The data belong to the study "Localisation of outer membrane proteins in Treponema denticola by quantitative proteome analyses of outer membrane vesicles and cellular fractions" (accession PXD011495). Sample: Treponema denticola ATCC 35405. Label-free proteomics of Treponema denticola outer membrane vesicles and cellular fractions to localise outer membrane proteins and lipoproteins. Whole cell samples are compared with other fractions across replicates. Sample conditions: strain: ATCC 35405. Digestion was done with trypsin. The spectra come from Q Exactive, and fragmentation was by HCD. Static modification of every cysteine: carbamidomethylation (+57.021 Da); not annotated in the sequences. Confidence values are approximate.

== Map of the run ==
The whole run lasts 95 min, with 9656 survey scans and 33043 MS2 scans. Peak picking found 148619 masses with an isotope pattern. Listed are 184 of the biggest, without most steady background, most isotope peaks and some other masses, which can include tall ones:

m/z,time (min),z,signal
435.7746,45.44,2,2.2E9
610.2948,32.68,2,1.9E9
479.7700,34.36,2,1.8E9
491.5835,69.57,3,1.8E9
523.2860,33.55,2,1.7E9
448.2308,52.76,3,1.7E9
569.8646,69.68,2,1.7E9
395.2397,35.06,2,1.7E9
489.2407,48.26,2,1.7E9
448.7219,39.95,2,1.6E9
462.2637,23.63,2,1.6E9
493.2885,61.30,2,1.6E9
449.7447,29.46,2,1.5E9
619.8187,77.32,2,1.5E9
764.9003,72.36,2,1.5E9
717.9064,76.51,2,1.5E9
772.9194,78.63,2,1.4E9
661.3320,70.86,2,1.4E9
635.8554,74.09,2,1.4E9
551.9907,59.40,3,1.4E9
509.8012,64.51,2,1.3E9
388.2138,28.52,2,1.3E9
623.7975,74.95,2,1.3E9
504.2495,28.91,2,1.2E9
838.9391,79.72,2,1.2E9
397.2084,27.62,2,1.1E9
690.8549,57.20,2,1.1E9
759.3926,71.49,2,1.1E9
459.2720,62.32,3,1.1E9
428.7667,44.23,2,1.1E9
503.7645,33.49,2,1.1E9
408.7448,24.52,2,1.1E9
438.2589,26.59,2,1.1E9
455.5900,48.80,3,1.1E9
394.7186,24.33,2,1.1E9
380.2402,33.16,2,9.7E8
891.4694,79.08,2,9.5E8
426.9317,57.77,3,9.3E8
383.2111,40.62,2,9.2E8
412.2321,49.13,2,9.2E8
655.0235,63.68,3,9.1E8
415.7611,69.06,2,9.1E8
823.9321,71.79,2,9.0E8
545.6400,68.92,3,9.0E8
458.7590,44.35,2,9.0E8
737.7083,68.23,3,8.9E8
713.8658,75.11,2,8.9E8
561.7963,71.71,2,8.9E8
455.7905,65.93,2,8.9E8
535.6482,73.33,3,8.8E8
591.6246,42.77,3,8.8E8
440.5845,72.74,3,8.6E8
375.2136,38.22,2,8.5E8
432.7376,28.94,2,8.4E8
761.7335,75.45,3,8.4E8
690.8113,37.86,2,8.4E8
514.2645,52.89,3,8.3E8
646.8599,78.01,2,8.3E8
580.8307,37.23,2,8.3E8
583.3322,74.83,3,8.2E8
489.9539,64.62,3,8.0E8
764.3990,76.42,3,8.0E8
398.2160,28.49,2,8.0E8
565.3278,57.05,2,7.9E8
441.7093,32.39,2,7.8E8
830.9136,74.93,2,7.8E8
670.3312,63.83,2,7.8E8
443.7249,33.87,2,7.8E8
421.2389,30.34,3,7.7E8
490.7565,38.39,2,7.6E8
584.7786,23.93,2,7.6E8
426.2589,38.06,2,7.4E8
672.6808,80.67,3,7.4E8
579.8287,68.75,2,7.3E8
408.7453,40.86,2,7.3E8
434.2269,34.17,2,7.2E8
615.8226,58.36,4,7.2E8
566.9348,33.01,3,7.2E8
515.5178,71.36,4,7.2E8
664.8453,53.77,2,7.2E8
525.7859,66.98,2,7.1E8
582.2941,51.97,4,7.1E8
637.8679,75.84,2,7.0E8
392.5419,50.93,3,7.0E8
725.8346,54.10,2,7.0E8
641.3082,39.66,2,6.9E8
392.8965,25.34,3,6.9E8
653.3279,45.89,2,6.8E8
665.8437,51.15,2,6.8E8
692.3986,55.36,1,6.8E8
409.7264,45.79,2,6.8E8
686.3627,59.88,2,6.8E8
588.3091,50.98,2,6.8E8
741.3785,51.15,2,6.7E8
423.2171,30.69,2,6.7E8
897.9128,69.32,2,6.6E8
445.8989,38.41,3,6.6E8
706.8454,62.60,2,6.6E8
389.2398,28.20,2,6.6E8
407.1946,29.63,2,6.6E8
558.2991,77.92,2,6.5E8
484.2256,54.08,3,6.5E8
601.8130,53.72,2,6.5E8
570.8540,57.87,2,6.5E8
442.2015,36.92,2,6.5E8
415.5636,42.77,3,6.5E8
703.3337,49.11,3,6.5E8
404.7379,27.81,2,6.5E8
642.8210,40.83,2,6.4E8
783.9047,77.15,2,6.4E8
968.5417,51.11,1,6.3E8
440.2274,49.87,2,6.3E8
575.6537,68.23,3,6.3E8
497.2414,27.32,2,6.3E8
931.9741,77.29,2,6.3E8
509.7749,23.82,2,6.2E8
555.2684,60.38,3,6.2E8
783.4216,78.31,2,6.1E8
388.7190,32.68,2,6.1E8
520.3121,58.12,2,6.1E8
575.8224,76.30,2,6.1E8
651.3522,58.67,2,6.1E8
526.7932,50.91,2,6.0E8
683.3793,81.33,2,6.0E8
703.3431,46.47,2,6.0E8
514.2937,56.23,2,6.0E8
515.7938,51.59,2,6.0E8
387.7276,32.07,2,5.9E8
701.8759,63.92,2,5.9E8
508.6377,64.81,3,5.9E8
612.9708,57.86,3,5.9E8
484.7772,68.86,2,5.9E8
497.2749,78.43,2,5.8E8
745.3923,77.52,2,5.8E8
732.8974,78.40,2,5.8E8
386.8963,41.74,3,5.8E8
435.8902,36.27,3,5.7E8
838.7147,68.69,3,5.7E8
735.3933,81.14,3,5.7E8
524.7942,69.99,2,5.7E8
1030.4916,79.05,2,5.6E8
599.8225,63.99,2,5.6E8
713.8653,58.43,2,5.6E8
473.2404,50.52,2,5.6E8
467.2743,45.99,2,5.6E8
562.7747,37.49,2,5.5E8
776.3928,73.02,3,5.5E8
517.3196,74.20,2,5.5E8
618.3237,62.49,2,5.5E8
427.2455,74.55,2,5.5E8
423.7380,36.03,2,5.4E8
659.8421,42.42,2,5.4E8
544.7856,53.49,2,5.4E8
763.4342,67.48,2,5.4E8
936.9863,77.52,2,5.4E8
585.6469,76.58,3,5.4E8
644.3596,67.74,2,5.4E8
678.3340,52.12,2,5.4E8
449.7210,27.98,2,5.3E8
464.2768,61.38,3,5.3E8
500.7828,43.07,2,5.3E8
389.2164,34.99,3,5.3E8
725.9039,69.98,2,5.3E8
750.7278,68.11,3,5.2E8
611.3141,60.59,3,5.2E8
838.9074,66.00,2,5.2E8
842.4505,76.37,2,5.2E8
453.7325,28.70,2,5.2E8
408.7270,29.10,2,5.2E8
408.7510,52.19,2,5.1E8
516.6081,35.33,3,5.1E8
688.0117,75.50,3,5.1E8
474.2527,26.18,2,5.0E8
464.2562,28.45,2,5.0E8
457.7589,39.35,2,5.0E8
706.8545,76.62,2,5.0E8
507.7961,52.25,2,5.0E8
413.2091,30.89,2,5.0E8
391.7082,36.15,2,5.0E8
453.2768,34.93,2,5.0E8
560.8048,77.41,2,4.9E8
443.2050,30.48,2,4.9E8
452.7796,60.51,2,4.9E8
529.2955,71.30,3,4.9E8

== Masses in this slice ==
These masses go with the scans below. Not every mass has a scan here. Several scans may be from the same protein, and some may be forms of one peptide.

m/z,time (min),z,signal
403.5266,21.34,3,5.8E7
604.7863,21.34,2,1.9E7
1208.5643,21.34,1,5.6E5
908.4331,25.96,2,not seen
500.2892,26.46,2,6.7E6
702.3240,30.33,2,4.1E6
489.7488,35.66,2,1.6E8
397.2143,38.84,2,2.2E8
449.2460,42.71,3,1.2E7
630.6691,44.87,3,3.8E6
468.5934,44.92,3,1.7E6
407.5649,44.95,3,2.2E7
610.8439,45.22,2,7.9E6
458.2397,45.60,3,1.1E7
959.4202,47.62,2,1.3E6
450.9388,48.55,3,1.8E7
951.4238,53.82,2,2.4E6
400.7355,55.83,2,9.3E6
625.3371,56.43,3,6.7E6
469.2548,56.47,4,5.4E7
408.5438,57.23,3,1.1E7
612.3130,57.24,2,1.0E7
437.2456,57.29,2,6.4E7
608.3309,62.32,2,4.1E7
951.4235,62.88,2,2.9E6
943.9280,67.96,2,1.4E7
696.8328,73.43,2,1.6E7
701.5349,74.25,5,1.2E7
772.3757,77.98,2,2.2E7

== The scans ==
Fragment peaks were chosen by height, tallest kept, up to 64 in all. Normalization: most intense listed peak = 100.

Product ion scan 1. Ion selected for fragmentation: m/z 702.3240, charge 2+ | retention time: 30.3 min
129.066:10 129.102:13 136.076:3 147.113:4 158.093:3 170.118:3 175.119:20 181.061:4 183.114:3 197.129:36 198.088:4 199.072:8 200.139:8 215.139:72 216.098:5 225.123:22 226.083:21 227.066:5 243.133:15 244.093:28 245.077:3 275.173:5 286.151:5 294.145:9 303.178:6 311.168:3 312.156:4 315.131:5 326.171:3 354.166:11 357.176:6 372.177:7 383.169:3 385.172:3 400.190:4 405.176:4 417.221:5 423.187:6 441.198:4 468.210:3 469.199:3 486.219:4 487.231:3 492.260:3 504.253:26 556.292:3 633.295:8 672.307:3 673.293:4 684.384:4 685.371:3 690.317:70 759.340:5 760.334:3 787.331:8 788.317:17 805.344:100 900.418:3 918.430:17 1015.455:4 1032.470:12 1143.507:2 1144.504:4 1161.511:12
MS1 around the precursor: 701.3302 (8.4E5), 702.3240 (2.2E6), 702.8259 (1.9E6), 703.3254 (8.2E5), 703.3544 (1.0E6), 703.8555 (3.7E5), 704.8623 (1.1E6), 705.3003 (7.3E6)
Interpretation: EIENIN[+0.9840]GESNQR (0.99)
Protein: Uncharacterized protein (TDE_1269, Q73N86)
Annotated peaks:
158.093 → y1-NH3+
175.119 → y1+
215.139 → a2+
216.098 → int(EN-CO)
225.123 → b2-H2O+
226.083 → int(EN-H2O)
243.133 → b2+
244.093 → int(EN)
286.151 → y2-NH3+
303.178 → y2+
354.166 → b3-H2O+
357.176 → int(IEN)
372.177 → b3+
400.190 → y3-NH3+
417.221 → y3+
468.210 → b4-H2O+
486.219 → b4+
487.231 → y4-NH3+
504.253 → y4+
633.295 → y5+
672.307 → y6-H2O+
673.293 → y6-NH3+
690.317 → y6+
787.331 → y7-H2O+
788.317 → y7-NH3+
805.344 → y7+
900.418 → y8-H2O+
918.430 → y8+
1032.470 → y9+
1143.507 → y10-H2O+
1161.511 → y10+

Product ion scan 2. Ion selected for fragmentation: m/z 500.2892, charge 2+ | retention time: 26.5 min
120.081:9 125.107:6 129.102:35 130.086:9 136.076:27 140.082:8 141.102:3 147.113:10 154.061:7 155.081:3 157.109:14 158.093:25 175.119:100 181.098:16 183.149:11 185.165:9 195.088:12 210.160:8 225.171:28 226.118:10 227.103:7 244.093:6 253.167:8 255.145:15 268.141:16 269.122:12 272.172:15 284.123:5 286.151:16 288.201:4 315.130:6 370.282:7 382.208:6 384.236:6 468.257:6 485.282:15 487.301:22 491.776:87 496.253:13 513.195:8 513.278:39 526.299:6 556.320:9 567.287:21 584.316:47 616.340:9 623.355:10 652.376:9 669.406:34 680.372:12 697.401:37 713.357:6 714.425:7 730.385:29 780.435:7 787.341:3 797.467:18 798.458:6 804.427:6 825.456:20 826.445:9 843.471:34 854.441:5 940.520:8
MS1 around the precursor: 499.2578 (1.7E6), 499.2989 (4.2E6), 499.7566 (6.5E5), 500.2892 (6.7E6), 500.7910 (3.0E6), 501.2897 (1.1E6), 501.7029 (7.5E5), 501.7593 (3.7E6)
Interpretation: RLNEALQR (0.99)
Protein: Uncharacterized protein (TDE_1530, Q73MH8)
Annotated peaks:
157.109 → y1-H2O+
158.093 → y1-NH3+
175.119 → y1+
244.093 → int(NE)
253.167 → b2-NH3+
286.151 → y2-NH3+
315.130 → int(NEA)
384.236 → b3+
485.282 → a4+
487.301 → y4+
491.776 → parent-NH3++
496.253 → b4-NH3+
513.278 → b4+
556.320 → a5+
567.287 → b5-NH3+
584.316 → b5+
616.340 → y5+
669.406 → a6+
680.372 → b6-NH3+
697.401 → b6+
713.357 → y6-NH3+
730.385 → y6+
797.467 → a7+
825.456 → b7+
826.445 → y7-NH3+
843.471 → y7+

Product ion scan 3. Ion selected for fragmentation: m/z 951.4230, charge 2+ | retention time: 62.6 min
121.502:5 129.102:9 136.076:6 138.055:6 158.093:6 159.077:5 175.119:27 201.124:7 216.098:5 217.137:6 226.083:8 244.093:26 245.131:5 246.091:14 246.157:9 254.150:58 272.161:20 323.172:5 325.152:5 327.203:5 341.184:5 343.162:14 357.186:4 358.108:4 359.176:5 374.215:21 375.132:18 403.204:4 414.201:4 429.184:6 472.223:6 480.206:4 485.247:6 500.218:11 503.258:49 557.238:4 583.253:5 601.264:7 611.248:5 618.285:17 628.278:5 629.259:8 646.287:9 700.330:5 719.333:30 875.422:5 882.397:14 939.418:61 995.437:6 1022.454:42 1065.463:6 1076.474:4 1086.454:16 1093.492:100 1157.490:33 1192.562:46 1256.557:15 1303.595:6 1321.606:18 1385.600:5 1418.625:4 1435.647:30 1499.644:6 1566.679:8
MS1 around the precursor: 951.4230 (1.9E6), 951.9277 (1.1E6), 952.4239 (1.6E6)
Interpretation: ASLMNEVAM[+15.9949]GYTDEQAR (0.99)
Protein: Glutamate synthase (NADPH), homotetrameric (gltA, Q73QN6)
Annotated peaks:
136.076 → immonium Y
158.093 → y1-NH3+
159.077 → b2+
175.119 → y1+
201.124 → int(SL)
216.098 → int(NE-CO)
217.137 → int(LM-CO)
226.083 → int(NE-H2O)
244.093 → int(NE)
245.131 → int(LM)
246.091 → int(MN)
246.157 → y2+
254.150 → b3-H2O+
272.161 → b3+
325.152 → int(NEV-H2O)
343.162 → int(NEV)
357.186 → y3-NH3+
359.176 → int(LMN)
374.215 → y3+
375.132 → int(MNE)
403.204 → b4+
414.201 → int(NEVA)
485.247 → y4-H2O+
500.218 → b5-NH3+
503.258 → y4+
601.264 → y5-NH3+
618.285 → y5+
628.278 → b6-H2O+
629.259 → b6-NH3+
646.287 → b6+
719.333 → y6+
882.397 → y7+
939.418 → y8+
1022.454 → y9-CH4SO+
1086.454 → y9+
1093.492 → y10-CH4SO+
1157.490 → y10+
1192.562 → y11-CH4SO+
1256.557 → y11+
1321.606 → y12-CH4SO+
1385.600 → y12+
1435.647 → y13-CH4SO+
1499.644 → y13+
1566.679 → y14-CH4SO+

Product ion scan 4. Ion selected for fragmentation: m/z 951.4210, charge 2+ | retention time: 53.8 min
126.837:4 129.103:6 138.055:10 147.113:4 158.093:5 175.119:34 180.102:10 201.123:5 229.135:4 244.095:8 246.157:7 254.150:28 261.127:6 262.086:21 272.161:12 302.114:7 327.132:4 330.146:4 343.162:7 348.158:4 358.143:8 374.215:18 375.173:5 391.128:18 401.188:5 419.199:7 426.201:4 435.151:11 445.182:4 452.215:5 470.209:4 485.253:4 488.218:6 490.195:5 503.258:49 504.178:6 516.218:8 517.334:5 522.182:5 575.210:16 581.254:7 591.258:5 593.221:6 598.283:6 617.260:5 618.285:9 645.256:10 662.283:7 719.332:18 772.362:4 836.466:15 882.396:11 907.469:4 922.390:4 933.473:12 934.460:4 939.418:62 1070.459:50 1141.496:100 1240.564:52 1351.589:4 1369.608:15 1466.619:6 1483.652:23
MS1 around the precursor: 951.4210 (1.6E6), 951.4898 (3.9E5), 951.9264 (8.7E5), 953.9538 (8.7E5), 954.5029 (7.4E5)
The same precursor as scan 3, but 9 min earlier. A modification may sit on another residue here, which would move the fragments between the two sites. Shared peaks include scan 3's y1+, y2+, y3+, y4+, y5+, y6+, y7+ and y8+.
Interpretation: ASLM[+15.9949]NEVAMGYTDEQAR (0.99)
Protein: Glutamate synthase (NADPH), homotetrameric (gltA, Q73QN6)
Annotated peaks:
158.093 → y1-NH3+
175.119 → y1+
201.123 → int(SL)
244.095 → int(NE)
246.157 → y2+
254.150 → b3-H2O+
261.127 → int(LM[+15.9949])
262.086 → int(M[+15.9949]N)
272.161 → b3+
330.146 → int(SLM[+15.9949]-H2O)
343.162 → int(NEV)
348.158 → int(SLM[+15.9949])
374.215 → y3+
375.173 → int(LM[+15.9949]N)
391.128 → int(M[+15.9949]NE)
401.188 → b4-H2O+
419.199 → b4+
470.209 → y8++
485.253 → y4-H2O+
490.195 → int(M[+15.9949]NEV)
503.258 → y4+
516.218 → b5-NH3+
598.283 → b6-CH4SO+
618.285 → y5+
645.256 → b6-NH3+
662.283 → b6+
719.332 → y6+
882.396 → y7+
922.390 → y8-NH3+
939.418 → y8+
1070.459 → y9+
1141.496 → y10+
1240.564 → y11+
1351.589 → y12-H2O+
1369.608 → y12+
1466.619 → y13-NH3+
1483.652 → y13+

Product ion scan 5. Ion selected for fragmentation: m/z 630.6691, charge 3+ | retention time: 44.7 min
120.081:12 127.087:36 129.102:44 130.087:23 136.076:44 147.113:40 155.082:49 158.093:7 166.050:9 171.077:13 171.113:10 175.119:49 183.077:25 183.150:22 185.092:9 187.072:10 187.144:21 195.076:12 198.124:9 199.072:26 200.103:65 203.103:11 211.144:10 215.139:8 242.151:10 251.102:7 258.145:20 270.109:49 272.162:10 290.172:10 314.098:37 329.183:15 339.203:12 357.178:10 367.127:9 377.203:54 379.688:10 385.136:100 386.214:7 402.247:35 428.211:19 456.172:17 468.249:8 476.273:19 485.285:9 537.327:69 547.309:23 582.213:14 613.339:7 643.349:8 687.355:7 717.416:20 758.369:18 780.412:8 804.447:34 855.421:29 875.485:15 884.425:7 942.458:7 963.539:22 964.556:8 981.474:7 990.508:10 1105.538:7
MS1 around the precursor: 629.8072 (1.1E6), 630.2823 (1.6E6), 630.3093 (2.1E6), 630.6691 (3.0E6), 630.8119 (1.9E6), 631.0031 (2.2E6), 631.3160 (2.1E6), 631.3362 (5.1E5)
Interpretation: AQIPIQEM[+15.9949]PTLDPHKR (0.90)
Protein: Glutamate synthase (NADPH), homotetrameric (gltA, Q73QN6)
Annotated peaks:
158.093 → y1-NH3+
175.119 → y1+
183.077 → b2-NH3+
200.103 → b2+
537.327 → y4+
963.539 → y8+

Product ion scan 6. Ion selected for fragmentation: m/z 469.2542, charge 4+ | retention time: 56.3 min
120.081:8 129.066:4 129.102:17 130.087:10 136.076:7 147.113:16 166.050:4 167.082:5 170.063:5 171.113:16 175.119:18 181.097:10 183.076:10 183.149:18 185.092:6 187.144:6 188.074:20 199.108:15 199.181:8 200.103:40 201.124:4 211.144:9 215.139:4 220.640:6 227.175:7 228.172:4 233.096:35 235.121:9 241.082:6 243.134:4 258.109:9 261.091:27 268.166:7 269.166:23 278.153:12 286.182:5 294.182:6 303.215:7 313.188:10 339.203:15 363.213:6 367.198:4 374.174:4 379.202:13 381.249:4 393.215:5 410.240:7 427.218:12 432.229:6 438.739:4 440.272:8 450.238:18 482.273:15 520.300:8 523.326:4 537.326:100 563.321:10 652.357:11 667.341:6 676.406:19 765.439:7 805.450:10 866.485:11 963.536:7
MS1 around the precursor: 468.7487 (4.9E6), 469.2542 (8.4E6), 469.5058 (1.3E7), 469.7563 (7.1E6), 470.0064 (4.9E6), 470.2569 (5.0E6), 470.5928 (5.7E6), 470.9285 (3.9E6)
Relative to scan 5, this peptide measures about 16.00 Da lighter. Recurring here: scan 5's b2+, y1+, y4+ and y8+.
Interpretation: AQIPIQEMPTLDPHKR (0.99)
Protein: Glutamate synthase (NADPH), homotetrameric (gltA, Q73QN6)
Annotated peaks:
171.113 → int(PT-CO)
175.119 → y1+
181.097 → int(PT-H2O)
183.076 → b2-NH3+
183.149 → int(IP-CO)
187.144 → int(TL-CO)
199.108 → int(PT)
200.103 → b2+
211.144 → int(IP)
215.139 → int(TL)
220.640 → y3++
233.096 → int(EM-CO)
235.121 → int(PH)
258.109 → int(QE)
261.091 → int(EM)
269.166 → y4++
303.215 → y2+
313.188 → b3+
339.203 → int(QIP)
363.213 → int(PHK)
393.215 → b4-NH3+
410.240 → b4+
427.218 → int(PTLD)
440.272 → y3+
482.273 → y8++
520.300 → y4-NH3+
523.326 → b5+
537.326 → y4+
652.357 → y5+
667.341 → y11-H2O++
765.439 → y6+
866.485 → y7+
963.536 → y8+

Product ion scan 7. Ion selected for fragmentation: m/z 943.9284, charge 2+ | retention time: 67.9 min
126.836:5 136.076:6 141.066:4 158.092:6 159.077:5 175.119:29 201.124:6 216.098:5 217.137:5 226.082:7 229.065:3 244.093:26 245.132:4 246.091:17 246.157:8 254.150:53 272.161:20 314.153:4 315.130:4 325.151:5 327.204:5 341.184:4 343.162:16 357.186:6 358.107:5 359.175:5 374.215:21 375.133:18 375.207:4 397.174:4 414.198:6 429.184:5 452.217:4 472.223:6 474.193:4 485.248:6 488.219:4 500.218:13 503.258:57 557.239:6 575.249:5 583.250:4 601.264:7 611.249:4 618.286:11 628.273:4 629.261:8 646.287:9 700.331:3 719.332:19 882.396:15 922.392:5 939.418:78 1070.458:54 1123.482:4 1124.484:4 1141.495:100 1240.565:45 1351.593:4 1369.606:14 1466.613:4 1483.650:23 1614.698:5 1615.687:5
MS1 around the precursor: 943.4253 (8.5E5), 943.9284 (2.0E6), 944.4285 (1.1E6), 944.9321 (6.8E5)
Interpretation: ASLMNEVAMGYTDEQAR selected as M+1 (0.99)
Protein: Glutamate synthase (NADPH), homotetrameric (gltA, Q73QN6)
Annotated peaks:
136.076 → immonium Y
141.066 → b2-H2O+
158.092 → y1-NH3+
159.077 → b2+
175.119 → y1+
201.124 → int(SL)
216.098 → int(NE-CO)
217.137 → int(LM-CO)
226.082 → int(NE-H2O)
244.093 → int(NE)
245.132 → int(LM)
246.091 → int(MN)
246.157 → y2+
254.150 → b3-H2O+
272.161 → b3+
325.151 → int(NEV-H2O)
343.162 → int(NEV)
357.186 → y3-NH3+
359.175 → int(LMN)
374.215 → y3+
375.133 → int(MNE)
414.198 → int(NEVA)
485.248 → y4-H2O+
488.219 → int(LMNE)
500.218 → b5-NH3+
503.258 → y4+
601.264 → y5-NH3+
618.286 → y5+
628.273 → b6-H2O+
629.261 → b6-NH3+
646.287 → b6+
719.332 → y6+
882.396 → y7+
922.392 → y8-NH3+
939.418 → y8+
1070.458 → y9+
1123.482 → y10-H2O+
1124.484 → y10-H2O+ isotope
1141.495 → y10+
1240.565 → y11+
1351.593 → y12-H2O+
1369.606 → y12+
1466.613 → y13-NH3+
1483.650 → y13+
1614.698 → y14+
1615.687 → y14+ isotope

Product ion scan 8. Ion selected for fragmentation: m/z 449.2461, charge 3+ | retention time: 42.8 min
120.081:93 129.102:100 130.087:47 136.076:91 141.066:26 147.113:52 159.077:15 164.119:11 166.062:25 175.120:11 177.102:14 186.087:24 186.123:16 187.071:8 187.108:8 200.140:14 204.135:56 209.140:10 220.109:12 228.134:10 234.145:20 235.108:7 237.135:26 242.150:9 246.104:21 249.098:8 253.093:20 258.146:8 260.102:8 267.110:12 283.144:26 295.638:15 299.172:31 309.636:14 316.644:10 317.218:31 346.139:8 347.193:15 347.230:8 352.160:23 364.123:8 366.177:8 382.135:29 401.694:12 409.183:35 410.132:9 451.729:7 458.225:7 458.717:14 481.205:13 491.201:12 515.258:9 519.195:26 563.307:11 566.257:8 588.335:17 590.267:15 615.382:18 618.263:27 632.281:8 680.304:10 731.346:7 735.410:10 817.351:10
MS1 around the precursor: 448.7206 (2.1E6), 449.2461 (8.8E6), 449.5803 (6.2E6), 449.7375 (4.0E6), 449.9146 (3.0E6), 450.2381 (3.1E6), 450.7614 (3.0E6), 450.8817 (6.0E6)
Interpretation: VHDEHIANILGK (0.99)
Protein: Uncharacterized protein (TDE_1530, Q73MH8)
Annotated peaks:
129.102 → y1-H2O+
130.087 → y1-NH3+
147.113 → y1+
186.123 → y2-H2O+
187.108 → y2-NH3+
204.135 → y2+
209.140 → a2+
237.135 → b2+
299.172 → int(IAN)
309.636 → b5++
317.218 → y3+
352.160 → b3+
364.123 → int(HDE-H2O)
366.177 → b6++
382.135 → int(HDE)
401.694 → b7++
458.717 → b8++
481.205 → b4+
515.258 → b9++
519.195 → int(HDEH)
590.267 → a5+
615.382 → y6+
618.263 → b5+
731.346 → b6+

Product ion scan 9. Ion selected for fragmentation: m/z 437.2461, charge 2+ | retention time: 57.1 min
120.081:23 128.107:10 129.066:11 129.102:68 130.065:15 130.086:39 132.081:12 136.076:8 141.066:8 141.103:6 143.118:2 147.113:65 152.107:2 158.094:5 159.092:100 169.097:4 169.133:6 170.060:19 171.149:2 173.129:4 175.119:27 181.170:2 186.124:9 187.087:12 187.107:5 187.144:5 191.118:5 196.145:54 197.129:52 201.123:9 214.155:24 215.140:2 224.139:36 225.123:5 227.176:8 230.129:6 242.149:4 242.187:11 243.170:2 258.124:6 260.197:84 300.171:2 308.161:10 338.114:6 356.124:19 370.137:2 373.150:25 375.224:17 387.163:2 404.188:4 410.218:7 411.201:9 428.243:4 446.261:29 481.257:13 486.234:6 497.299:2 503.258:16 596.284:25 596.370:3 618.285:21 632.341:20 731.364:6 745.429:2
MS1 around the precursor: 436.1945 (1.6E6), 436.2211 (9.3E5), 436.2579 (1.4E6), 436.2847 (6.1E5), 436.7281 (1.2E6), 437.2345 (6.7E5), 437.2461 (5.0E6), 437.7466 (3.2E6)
Interpretation: QLWADLK (0.99)
Protein: Glutamate synthase (NADPH), homotetrameric (gltA, Q73QN6)
Annotated peaks:
129.102 → y1-H2O+
130.086 → y1-NH3+
147.113 → y1+
159.092 → immonium W
214.155 → a2+
224.139 → b2-H2O+
225.123 → b2-NH3+
230.129 → int(WA-CO)
242.149 → b2+
242.187 → y2-H2O+
243.170 → y2-NH3+
258.124 → int(WA)
260.197 → y2+
300.171 → int(LW)
308.161 → y5-NH3++
373.150 → int(WAD)
375.224 → y3+
410.218 → b3-H2O+
411.201 → b3-NH3+
428.243 → parent-H2O++
446.261 → y4+
481.257 → b4-H2O+
486.234 → int(LWAD)
596.284 → b5-H2O+
632.341 → y5+
745.429 → y6+

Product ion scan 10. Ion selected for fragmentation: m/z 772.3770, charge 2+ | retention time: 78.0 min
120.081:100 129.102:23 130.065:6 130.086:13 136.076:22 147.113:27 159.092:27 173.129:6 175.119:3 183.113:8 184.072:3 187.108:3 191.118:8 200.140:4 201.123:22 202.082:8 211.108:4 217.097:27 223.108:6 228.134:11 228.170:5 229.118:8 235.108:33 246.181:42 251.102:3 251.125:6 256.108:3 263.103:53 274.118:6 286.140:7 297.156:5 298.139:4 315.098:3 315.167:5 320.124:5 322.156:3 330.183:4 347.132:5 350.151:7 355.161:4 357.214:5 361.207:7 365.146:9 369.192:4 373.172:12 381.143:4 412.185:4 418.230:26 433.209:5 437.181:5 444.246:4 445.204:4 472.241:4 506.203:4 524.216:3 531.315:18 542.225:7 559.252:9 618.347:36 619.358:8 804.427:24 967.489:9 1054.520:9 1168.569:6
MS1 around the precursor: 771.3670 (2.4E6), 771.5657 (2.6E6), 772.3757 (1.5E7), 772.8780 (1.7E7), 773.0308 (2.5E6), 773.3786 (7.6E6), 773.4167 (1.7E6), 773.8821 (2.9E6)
Interpretation: FDLNSYWSLGDVK (0.99)
Protein: Uncharacterized protein (TDE_1269, Q73N86)
Annotated peaks:
120.081 → immonium F
129.102 → y1-H2O+
130.086 → y1-NH3+
136.076 → immonium Y
147.113 → y1+
159.092 → immonium W
173.129 → int(SL-CO)
183.113 → int(SL-H2O)
184.072 → int(NS-H2O)
200.140 → int(LN-CO)
201.123 → int(SL)
202.082 → int(NS)
223.108 → int(SY-CO)
228.134 → int(LN)
228.170 → y2-H2O+
229.118 → int(DL)
235.108 → a2+
246.181 → y2+
251.102 → int(SY)
256.108 → int(WS-H2O)
263.103 → b2+
274.118 → int(WS)
286.140 → int(LGD)
297.156 → int(LNS-H2O)
315.167 → int(LNS)
322.156 → int(YW-CO)
347.132 → int(NSY-H2O)
350.151 → int(YW)
361.207 → y3+
365.146 → int(NSY)
373.172 → int(SLGD)
418.230 → y4+
437.181 → int(SYW)
524.216 → int(SYWS)
531.315 → y5+
559.252 → b5-H2O+
618.347 → y6+
804.427 → y7+
967.489 → y8+
1054.520 → y9+
1168.569 → y10+

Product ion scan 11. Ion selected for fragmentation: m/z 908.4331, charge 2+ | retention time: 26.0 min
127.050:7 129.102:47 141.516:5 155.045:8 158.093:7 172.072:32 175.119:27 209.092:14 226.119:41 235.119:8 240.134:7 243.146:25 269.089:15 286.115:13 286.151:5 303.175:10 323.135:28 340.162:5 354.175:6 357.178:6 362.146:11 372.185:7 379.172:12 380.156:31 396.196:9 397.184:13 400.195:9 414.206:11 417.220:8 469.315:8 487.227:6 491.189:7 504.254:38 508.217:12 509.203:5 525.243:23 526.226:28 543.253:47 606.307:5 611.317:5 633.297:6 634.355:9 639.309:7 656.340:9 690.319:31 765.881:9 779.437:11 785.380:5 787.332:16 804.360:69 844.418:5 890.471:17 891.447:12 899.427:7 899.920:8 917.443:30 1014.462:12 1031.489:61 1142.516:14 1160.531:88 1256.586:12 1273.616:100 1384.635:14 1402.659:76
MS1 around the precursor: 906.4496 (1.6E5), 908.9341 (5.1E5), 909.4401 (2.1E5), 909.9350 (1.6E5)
Compared with scan 1, the neutral mass is about 412.22 Da heavier. The peaks in common include that scan's y1+, y2+, y3+, y4+, y5+ and y6+.
Interpretation: GNNKEIENINGESNQR (0.99)
Protein: Uncharacterized protein (TDE_1269, Q73N86)
Annotated peaks:
155.045 → b2-NH3+
158.093 → y1-NH3+
172.072 → b2+
175.119 → y1+
243.146 → int(NK)
269.089 → b3-NH3+
286.115 → b3+
286.151 → y2-NH3+
303.175 → y2+
354.175 → int(NKE-H2O)
357.178 → int(IEN)
372.185 → int(NKE)
396.196 → b4-H2O+
397.184 → b4-NH3+
400.195 → y3-NH3+
414.206 → b4+
417.220 → y3+
487.227 → y4-NH3+
504.254 → y4+
525.243 → b5-H2O+
526.226 → b5-NH3+
543.253 → b5+
633.297 → y5+
639.309 → b6-NH3+
656.340 → b6+
690.319 → y6+
765.881 → y13++
785.380 → b7+
787.332 → y7-NH3+
804.360 → y7+
899.427 → b8+
899.920 → parent-NH3++
917.443 → y8+
1014.462 → y9-NH3+
1031.489 → y9+
1142.516 → y10-H2O+
1160.531 → y10+
1256.586 → y11-NH3+
1273.616 → y11+
1384.635 → y12-H2O+
1402.659 → y12+

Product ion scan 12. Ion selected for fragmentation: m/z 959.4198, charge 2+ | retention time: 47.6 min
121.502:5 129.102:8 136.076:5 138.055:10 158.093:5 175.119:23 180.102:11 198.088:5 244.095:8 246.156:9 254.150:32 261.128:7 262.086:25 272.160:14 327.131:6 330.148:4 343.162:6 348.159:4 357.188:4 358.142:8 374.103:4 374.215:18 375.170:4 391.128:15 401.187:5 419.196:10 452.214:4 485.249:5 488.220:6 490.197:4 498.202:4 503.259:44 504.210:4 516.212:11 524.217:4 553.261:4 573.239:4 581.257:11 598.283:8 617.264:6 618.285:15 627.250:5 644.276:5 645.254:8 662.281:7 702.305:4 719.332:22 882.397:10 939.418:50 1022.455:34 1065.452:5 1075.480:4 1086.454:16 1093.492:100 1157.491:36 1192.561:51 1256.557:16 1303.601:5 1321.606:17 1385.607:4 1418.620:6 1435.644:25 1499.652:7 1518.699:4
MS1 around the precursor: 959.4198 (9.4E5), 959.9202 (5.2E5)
Compared with scan 3, the neutral mass is about 15.99 Da heavier. The peaks in common include that scan's y6+, y7+, y8+, y9+, y10+, y11+, y12+ and y13+. Moved by the same mass: that scan's b4+ to 419.196, b6+ to 662.281.
Interpretation: ASLM[+15.9949]NEVAM[+15.9949]GYTDEQAR (0.99)
Protein: Glutamate synthase (NADPH), homotetrameric (gltA, Q73QN6)
Annotated peaks:
136.076 → immonium Y
158.093 → y1-NH3+
175.119 → y1+
244.095 → int(NE)
246.156 → y2+
254.150 → b3-H2O+
261.128 → int(LM[+15.9949])
262.086 → int(M[+15.9949]N)
272.160 → b3+
330.148 → int(SLM[+15.9949]-H2O)
343.162 → int(NEV)
348.159 → int(SLM[+15.9949])
357.188 → y3-NH3+
374.215 → y3+
375.170 → int(LM[+15.9949]N)
391.128 → int(M[+15.9949]NE)
401.187 → b4-H2O+
419.196 → b4+
485.249 → y4-H2O+
490.197 → int(M[+15.9949]NEV)
503.259 → y4+
504.210 → int(LM[+15.9949]NE)
516.212 → b5-NH3+
598.283 → b6-CH4SO+
618.285 → y5+
644.276 → b6-H2O+
645.254 → b6-NH3+
662.281 → b6+
702.305 → y6-NH3+
719.332 → y6+
882.397 → y7+
939.418 → y8+
1022.455 → y9-CH4SO+
1086.454 → y9+
1093.492 → y10-CH4SO+
1157.491 → y10+
1192.561 → y11-CH4SO+
1256.557 → y11+
1321.606 → y12-CH4SO+
1385.607 → y12+
1435.644 → y13-CH4SO+
1499.652 → y13+

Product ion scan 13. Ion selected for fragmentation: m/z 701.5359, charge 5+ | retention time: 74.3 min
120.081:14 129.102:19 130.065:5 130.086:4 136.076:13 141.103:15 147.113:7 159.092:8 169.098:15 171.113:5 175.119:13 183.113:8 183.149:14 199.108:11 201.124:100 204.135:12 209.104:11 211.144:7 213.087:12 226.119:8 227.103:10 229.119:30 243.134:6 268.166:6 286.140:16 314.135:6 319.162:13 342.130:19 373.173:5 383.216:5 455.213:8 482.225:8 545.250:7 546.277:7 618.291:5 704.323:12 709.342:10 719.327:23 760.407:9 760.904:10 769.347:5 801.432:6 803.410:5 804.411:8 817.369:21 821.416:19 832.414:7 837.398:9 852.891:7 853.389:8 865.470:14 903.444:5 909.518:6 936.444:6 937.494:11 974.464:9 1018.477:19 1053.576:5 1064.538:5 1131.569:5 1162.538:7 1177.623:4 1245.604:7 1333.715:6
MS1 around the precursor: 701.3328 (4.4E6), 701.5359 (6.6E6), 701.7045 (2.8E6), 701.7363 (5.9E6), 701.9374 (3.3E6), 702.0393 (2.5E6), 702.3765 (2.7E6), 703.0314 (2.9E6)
Interpretation: FRDWNIADINPDEIVAPESSASTHQYYAHR selected as M+1 (0.99)
Protein: Uncharacterized protein (TDE_1530, Q73MH8)
Annotated peaks:
120.081 → immonium F
136.076 → immonium Y
159.092 → immonium W
175.119 → y1+
268.166 → int(VAP)
314.135 → int(PES)
342.130 → int(PDE)
383.216 → y3+
455.213 → int(PDEI)
545.250 → y14+++
546.277 → y4+
704.323 → y12++
709.342 → y5+
719.327 → b5+
804.411 → a6+
817.369 → y14++
832.414 → b6+
837.398 → y6+
852.891 → y15++
853.389 → y15++ isotope
903.444 → b7+
974.464 → y7+
1018.477 → b8+
1131.569 → b9+
1162.538 → y9+
1245.604 → b10+

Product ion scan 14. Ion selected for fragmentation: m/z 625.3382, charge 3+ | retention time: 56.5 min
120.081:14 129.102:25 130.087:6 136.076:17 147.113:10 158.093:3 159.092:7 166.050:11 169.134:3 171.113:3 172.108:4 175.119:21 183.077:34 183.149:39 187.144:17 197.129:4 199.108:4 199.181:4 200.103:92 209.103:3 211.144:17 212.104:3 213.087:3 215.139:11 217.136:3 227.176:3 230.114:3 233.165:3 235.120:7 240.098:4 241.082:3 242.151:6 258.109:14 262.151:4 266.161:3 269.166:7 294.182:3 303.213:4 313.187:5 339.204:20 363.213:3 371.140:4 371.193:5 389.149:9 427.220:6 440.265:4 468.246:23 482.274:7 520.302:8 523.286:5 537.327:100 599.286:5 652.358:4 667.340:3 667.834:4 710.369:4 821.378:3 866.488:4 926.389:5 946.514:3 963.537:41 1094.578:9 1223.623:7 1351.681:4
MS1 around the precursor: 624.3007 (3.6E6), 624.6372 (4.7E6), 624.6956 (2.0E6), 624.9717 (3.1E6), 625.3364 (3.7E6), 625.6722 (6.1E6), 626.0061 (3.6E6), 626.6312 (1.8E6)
The same neutral mass as scan 6, at another charge and at about the same time. Recurring here: that scan's y1+, y2+, y4+, y4++, y5+, y7+, y8+ and y8++.
Interpretation: AQIPIQEMPTLDPHKR (0.99)
Protein: Glutamate synthase (NADPH), homotetrameric (gltA, Q73QN6)
Annotated peaks:
158.093 → y1-NH3+
171.113 → int(PT-CO)
172.108 → a2+
175.119 → y1+
183.077 → b2-NH3+
183.149 → int(IP-CO)
187.144 → int(TL-CO)
197.129 → int(TL-H2O)
199.108 → int(PT)
200.103 → b2+
211.144 → int(IP)
213.087 → int(DP)
215.139 → int(TL)
230.114 → int(QE-CO)
235.120 → int(PH)
240.098 → int(QE-H2O)
242.151 → int(QI)
258.109 → int(QE)
266.161 → int(HK)
269.166 → y4++
303.213 → y2+
313.187 → b3+
339.204 → int(QIP)
363.213 → int(PHK)
371.140 → int(QEM-H2O)
371.193 → int(IQE)
389.149 → int(QEM)
427.220 → int(PTLD)
468.246 → int(PIQE)
482.274 → y8++
520.302 → y4-NH3+
537.327 → y4+
599.286 → int(PIQEM)
652.358 → y5+
667.340 → y11-H2O++
667.834 → y11-NH3++
866.488 → y7+
946.514 → y8-NH3+
963.537 → y8+
1094.578 → y9+
1223.623 → y10+
1351.681 → y11+

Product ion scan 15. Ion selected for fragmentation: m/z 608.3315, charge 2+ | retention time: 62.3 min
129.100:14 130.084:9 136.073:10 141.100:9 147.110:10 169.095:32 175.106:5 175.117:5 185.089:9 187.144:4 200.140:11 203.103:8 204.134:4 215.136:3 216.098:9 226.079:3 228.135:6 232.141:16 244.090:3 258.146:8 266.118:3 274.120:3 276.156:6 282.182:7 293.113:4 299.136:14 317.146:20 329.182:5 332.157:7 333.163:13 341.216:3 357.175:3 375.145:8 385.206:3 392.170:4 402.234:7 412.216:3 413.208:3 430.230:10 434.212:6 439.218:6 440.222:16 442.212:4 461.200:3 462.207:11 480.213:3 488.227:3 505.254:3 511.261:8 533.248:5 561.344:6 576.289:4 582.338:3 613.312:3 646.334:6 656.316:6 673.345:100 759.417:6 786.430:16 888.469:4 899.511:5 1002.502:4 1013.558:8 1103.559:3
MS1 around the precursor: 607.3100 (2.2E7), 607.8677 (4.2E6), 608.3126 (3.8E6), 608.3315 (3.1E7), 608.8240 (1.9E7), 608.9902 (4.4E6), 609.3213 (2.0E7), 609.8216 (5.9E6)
Interpretation: TTNLLPAICGR (0.99)
Protein: Glutamate synthase (NADPH), homotetrameric (gltA, Q73QN6)
Annotated peaks:
175.106 → a2+
175.117 → y1+
185.089 → b2-H2O+
200.140 → int(NL-CO)
203.103 → b2+
216.098 → int(TN)
228.135 → int(NL)
232.141 → y2+
274.120 → int(IC)
282.182 → int(LPA)
299.136 → b3-H2O+
317.146 → b3+
341.216 → int(NLL)
375.145 → y3-NH3+
385.206 → y7-NH3++
392.170 → y3+
402.234 → a4+
412.216 → b4-H2O+
413.208 → b4-NH3+
430.230 → b4+
442.212 → int(PAIC)
488.227 → y4-NH3+
505.254 → y4+
576.289 → y5+
656.316 → y6-NH3+
673.345 → y6+
786.430 → y7+
899.511 → y8+
1013.558 → y9+
Apparently also in the isolation window: ITNELIWDGR/2 at m/z 608.82, with b3+ 329.182, y4+ 533.248, y5+ 646.334, y6+ 759.417, y8+ 1002.502

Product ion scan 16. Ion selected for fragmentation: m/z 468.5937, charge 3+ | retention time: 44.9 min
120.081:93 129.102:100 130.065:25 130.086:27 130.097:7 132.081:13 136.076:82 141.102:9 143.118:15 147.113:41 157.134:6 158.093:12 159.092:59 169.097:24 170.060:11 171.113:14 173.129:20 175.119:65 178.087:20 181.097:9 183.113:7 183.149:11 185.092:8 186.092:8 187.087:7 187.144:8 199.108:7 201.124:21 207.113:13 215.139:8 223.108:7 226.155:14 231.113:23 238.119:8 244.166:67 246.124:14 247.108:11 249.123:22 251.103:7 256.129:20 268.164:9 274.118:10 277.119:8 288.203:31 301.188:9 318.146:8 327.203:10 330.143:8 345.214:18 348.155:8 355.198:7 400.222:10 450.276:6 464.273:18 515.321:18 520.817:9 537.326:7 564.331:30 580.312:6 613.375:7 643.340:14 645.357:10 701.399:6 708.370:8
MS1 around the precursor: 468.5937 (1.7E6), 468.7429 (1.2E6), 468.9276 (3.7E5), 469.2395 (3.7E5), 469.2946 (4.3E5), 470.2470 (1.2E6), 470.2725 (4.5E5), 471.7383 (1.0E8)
Interpretation: EFSLKRPEELR (0.99)
Protein: Uncharacterized protein (TDE_1530, Q73MH8)
Annotated peaks:
120.081 → immonium F
158.093 → y1-NH3+
175.119 → y1+
249.123 → a2+
277.119 → b2+
288.203 → y2+
400.222 → y6++
464.273 → y7++
520.817 → y8++
564.331 → y9++
643.340 → y5+

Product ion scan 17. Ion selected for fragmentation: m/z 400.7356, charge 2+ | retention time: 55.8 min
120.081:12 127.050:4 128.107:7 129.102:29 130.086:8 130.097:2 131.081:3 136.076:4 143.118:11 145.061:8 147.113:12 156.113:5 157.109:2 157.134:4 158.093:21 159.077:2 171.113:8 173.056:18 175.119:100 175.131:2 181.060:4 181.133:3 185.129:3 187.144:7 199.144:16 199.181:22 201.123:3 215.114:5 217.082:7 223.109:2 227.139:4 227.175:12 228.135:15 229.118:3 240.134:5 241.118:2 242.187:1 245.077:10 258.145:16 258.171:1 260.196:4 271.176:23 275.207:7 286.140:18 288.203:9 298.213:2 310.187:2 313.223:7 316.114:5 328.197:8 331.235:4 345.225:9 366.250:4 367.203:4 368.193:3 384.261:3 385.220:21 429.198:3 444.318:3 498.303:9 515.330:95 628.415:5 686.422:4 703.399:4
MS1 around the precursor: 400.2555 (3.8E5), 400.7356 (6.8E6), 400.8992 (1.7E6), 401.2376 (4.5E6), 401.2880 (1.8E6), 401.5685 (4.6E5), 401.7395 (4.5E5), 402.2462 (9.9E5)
Interpretation: DGLIGGLR (0.55) / other (0.45)
Protein: Uncharacterized protein (TDE_1530, Q73MH8), if the peptide is right
Annotated peaks:
143.118 → int(GL-CO)
145.061 → a2+
157.109 → y1-H2O+
158.093 → y1-NH3+
171.113 → int(GL)
173.056 → b2+
175.119 → y1+
199.181 → int(LI-CO)
227.175 → int(LI)
228.135 → int(IGG)
258.145 → a3+
258.171 → y5++
271.176 → y2-NH3+
286.140 → b3+
288.203 → y2+
328.197 → y3-NH3+
345.225 → y3+
385.220 → y4-NH3+
498.303 → y5-NH3+
515.330 → y5+
628.415 → y6+

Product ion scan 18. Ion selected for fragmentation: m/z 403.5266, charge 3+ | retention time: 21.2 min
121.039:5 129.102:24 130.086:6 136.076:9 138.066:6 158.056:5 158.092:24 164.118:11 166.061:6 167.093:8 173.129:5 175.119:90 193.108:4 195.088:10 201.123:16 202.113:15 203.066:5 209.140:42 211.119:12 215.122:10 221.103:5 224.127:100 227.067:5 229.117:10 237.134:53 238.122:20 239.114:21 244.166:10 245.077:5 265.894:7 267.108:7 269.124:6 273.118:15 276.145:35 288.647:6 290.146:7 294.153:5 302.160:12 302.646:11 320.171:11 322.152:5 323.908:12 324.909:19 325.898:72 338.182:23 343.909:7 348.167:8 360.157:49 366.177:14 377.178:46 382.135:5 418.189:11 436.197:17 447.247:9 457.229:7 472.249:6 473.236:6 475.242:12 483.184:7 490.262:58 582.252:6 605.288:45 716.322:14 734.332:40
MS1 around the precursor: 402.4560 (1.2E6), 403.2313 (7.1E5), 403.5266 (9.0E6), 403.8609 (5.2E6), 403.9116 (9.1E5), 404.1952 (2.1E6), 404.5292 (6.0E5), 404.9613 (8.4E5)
Interpretation: HVTHEDLSDR (0.99)
Protein: Glutamate synthase (NADPH), homotetrameric (gltA, Q73QN6)
Annotated peaks:
158.092 → y1-NH3+
173.129 → int(VT-CO)
175.119 → y1+
201.123 → int(VT)
203.066 → int(SD)
209.140 → a2+
211.119 → int(TH-CO)
221.103 → int(TH-H2O)
227.067 → int(ED-H2O)
229.117 → b4-H2O++
237.134 → b2+
238.122 → b4++
239.114 → int(TH)
245.077 → int(ED)
267.108 → int(HE)
273.118 → y2-NH3+
290.146 → y2+
302.646 → b5++
320.171 → b3-H2O+
338.182 → b3+
360.157 → b6++
377.178 → y3+
382.135 → int(HED)
436.197 → y7++
447.247 → a4+
457.229 → b4-H2O+
472.249 → y4-H2O+
473.236 → y4-NH3+
475.242 → b4+
483.184 → int(THED)
490.262 → y4+
605.288 → y5+
716.322 → y6-H2O+
734.332 → y6+

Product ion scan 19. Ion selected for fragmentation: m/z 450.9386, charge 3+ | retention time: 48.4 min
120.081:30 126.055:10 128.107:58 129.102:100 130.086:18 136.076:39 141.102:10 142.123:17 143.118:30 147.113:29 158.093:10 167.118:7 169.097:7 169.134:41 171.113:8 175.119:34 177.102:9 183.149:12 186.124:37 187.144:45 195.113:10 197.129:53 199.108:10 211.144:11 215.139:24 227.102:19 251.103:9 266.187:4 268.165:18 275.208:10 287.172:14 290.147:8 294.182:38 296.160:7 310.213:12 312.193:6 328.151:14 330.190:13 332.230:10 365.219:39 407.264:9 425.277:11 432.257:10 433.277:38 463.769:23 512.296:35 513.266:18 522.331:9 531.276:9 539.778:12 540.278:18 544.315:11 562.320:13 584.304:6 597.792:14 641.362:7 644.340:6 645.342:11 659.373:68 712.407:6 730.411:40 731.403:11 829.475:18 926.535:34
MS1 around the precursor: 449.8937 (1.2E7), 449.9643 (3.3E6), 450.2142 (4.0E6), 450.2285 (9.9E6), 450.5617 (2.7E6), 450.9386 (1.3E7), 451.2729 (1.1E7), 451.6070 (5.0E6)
Interpretation: ITIPPVAPETGKK (0.99)
Protein: Glutamate synthase (NADPH), homotetrameric (gltA, Q73QN6)
Annotated peaks:
129.102 → y1-H2O+
130.086 → y1-NH3+
141.102 → int(AP-CO)
143.118 → int(VA-CO)
147.113 → y1+
167.118 → int(PP-CO)
169.097 → int(AP)
171.113 → int(VA)
183.149 → int(IP-CO)
186.124 → int(GK)
187.144 → a2+
195.113 → int(PP)
197.129 → b2-H2O+
199.108 → int(PE-CO)
211.144 → int(IP)
215.139 → b2+
227.102 → int(PE)
268.165 → int(PVA)
275.208 → y2+
287.172 → int(TGK)
294.182 → int(PPV)
310.213 → b3-H2O+
312.193 → int(TIP)
328.151 → int(PET)
330.190 → y6++
332.230 → y3+
365.219 → int(PPVA)
407.264 → b4-H2O+
425.277 → b4+
433.277 → y4+
463.769 → y9++
512.296 → y10++
513.266 → int(PETGK)
522.331 → b5+
544.315 → y5-H2O+
562.320 → y5+
641.362 → y6-H2O+
659.373 → y6+
730.411 → y7+
829.475 → y8+
926.535 → y9+

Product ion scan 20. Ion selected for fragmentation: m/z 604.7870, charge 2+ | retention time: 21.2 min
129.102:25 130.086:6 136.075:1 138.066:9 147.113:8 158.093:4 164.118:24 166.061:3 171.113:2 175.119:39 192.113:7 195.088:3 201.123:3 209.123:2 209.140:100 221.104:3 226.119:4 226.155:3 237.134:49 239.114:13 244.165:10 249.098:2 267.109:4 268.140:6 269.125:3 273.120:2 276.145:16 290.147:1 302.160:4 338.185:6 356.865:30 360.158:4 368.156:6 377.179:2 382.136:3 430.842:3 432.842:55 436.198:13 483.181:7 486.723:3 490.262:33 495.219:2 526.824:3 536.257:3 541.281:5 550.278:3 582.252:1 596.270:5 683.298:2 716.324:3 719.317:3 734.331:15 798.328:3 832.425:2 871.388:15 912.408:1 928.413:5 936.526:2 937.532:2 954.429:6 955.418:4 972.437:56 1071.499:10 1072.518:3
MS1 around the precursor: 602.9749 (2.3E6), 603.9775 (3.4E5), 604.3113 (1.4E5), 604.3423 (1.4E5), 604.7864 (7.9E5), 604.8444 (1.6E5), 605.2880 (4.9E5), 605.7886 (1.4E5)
The same neutral mass as scan 18, at another charge and at about the same time. Recurring here: that scan's b3+, b6++, y1+, y2+, y3+, y4+, y6+ and y7++.
Interpretation: HVTHEDLSDR (0.99)
Protein: Glutamate synthase (NADPH), homotetrameric (gltA, Q73QN6)
Annotated peaks:
158.093 → y1-NH3+
175.119 → y1+
201.123 → int(VT)
209.140 → a2+
221.104 → int(TH-H2O)
237.134 → b2+
239.114 → int(TH)
249.098 → int(HE-H2O)
267.109 → int(HE)
273.120 → y2-NH3+
290.147 → y2+
338.185 → b3+
360.158 → b6++
368.156 → int(THE)
377.179 → y3+
382.136 → int(HED)
436.198 → y7++
483.181 → int(THED)
486.723 → y8++
490.262 → y4+
495.219 → int(HEDL)
536.257 → y9++
596.270 → parent-NH3++
716.324 → y6-H2O+
719.317 → b6+
734.331 → y6+
871.388 → y7+
954.429 → y8-H2O+
955.418 → y8-NH3+
972.437 → y8+
1071.499 → y9+

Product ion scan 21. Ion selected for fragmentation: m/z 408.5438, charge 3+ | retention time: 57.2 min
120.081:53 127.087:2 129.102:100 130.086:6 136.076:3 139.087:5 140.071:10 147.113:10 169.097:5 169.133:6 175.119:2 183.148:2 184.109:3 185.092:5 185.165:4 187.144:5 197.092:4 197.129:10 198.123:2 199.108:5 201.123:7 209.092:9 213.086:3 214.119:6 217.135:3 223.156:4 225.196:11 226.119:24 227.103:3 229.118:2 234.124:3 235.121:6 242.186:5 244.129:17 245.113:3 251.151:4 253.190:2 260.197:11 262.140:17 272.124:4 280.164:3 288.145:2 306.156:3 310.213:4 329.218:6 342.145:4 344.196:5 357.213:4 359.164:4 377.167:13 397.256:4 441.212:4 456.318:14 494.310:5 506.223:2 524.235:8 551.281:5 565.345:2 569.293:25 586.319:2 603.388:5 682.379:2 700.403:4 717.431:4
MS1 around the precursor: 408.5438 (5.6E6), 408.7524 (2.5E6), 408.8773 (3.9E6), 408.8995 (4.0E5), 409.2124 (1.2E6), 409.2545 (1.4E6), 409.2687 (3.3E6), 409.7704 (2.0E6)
Interpretation: ETIKDIFDKD (0.90)
Protein: Uncharacterized protein (TDE_1269, Q73N86)
Annotated peaks:
120.081 → immonium F
213.086 → b2-H2O+
244.129 → y2-H2O+
245.113 → y2-NH3+
262.140 → y2+
357.213 → int(IKD)
377.167 → y3+
506.223 → y4-H2O+
524.235 → y4+
569.293 → b5-H2O+
682.379 → b6-H2O+

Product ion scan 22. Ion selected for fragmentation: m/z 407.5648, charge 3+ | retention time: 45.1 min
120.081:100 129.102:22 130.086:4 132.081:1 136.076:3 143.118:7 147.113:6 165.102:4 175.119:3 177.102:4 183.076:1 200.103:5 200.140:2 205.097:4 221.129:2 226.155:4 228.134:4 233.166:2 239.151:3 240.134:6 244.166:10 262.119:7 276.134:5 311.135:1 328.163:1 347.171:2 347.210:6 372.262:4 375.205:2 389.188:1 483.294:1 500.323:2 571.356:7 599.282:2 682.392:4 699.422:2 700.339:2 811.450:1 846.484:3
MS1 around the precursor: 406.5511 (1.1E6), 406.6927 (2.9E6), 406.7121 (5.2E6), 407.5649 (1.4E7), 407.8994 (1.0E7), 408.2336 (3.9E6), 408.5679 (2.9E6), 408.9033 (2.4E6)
Interpretation: FGGIFQAQKPK (0.99)
Protein: Uncharacterized protein (TDE_1269, Q73N86)
Annotated peaks:
120.081 → immonium F
129.102 → y1-H2O+
130.086 → y1-NH3+
147.113 → y1+
177.102 → a2+
200.103 → int(QA)
205.097 → b2+
226.155 → y2-H2O+
228.134 → int(GGI)
244.166 → y2+
262.119 → b3+
276.134 → int(FQ)
328.163 → int(QAQ)
347.171 → int(FQA)
347.210 → a4+
372.262 → y3+
375.205 → b4+
483.294 → y4-NH3+
500.323 → y4+
571.356 → y5+
682.392 → y6-NH3+
699.422 → y6+
846.484 → y7+

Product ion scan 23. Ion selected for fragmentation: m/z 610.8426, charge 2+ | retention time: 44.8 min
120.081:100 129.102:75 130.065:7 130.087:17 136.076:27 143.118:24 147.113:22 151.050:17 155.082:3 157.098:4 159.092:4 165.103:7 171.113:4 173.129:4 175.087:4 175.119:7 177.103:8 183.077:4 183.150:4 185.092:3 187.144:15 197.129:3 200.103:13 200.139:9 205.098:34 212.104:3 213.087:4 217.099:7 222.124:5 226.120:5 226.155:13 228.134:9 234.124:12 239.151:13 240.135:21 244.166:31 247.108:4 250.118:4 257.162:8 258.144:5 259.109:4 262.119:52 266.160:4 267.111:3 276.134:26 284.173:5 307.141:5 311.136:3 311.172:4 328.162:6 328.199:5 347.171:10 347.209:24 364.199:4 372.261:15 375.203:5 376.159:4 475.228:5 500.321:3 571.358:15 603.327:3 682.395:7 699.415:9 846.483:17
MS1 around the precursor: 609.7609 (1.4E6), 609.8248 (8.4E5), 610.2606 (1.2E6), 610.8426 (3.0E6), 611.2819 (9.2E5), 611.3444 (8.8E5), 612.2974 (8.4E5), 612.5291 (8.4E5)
The same neutral mass as scan 22, at another charge and at about the same time. The peaks in common include scan 22's b4+, y1+, y2+, y3+, y4+, y5+, y6+ and y7+.
Interpretation: FGGIFQAQKPK (0.99)
Protein: Uncharacterized protein (TDE_1269, Q73N86)
Annotated peaks:
120.081 → immonium F
129.102 → y1-H2O+
130.087 → y1-NH3+
143.118 → int(GI-CO)
147.113 → y1+
171.113 → int(GI)
177.103 → a2+
200.103 → int(QA)
205.098 → b2+
226.155 → y2-H2O+
228.134 → int(GGI)
234.124 → a3+
244.166 → y2+
257.162 → int(QK)
262.119 → b3+
276.134 → int(FQ)
328.162 → int(QAQ)
328.199 → int(AQK)
347.171 → int(FQA)
347.209 → a4+
372.261 → y3+
375.203 → b4+
475.228 → int(FQAQ)
500.321 → y4+
571.358 → y5+
682.395 → y6-NH3+
699.415 → y6+
846.483 → y7+

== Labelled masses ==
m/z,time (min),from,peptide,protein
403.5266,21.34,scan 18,HVTHEDLSDR,gltA
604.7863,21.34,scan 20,HVTHEDLSDR,gltA
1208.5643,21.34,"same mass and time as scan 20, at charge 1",HVTHEDLSDR,gltA
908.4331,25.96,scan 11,GNNKEIENINGESNQR,Uncharacterized protein (Q73N86)
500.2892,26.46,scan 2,RLNEALQR,Uncharacterized protein (Q73MH8)
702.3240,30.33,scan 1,EIENIN[+0.9840]GESNQR,Uncharacterized protein (Q73N86)
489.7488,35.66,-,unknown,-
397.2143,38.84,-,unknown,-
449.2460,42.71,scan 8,VHDEHIANILGK,Uncharacterized protein (Q73MH8)
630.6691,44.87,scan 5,AQIPIQEM[+15.9949]PTLDPHKR,gltA
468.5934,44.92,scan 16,EFSLKRPEELR,Uncharacterized protein (Q73MH8)
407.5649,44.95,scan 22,FGGIFQAQKPK,Uncharacterized protein (Q73N86)
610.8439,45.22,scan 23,FGGIFQAQKPK,Uncharacterized protein (Q73N86)
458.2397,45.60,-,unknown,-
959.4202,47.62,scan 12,ASLM[+15.9949]NEVAM[+15.9949]GYTDEQAR,gltA
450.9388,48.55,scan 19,ITIPPVAPETGKK,gltA
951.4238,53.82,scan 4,ASLM[+15.9949]NEVAMGYTDEQAR,gltA
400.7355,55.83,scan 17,DGLIGGLR (uncertain),"Uncharacterized protein (Q73MH8), if the peptide is right"
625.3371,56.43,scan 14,AQIPIQEMPTLDPHKR,gltA
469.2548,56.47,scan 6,AQIPIQEMPTLDPHKR,gltA
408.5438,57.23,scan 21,ETIKDIFDKD,Uncharacterized protein (Q73N86)
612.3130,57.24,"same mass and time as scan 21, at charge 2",ETIKDIFDKD,Uncharacterized protein (Q73N86)
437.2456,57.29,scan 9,QLWADLK,gltA
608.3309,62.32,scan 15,TTNLLPAICGR,gltA
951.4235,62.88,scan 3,ASLMNEVAM[+15.9949]GYTDEQAR,gltA
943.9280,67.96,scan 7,ASLMNEVAMGYTDEQAR selected as M+1,gltA
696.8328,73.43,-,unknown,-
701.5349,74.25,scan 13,FRDWNIADINPDEIVAPESSASTHQYYAHR selected as M+1,Uncharacterized protein (Q73MH8)
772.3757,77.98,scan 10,FDLNSYWSLGDVK,Uncharacterized protein (Q73N86)

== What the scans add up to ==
- Scans 1, 10, 11, 21, 22 and 23: 5 peptides of Uncharacterized protein (TDE_1269, Q73N86). These scans cover residues 26-49, 83-98 and 220-229 of its 229 residues.
- Scans 2, 8, 13 and 16: 4 peptides of Uncharacterized protein (TDE_1530, Q73MH8). These scans cover residues 6-28 and 49-86 of its 258 residues. Scan 17 may belong here too.
- Scans 3, 4, 5, 6, 7, 9, 12, 14, 15, 18, 19 and 20: 6 peptides of Glutamate synthase (NADPH), homotetrameric (gltA, Q73QN6). These scans cover residues 11-20, 23-29, 39-71, 116-126 and 170-182 of its 503 residues.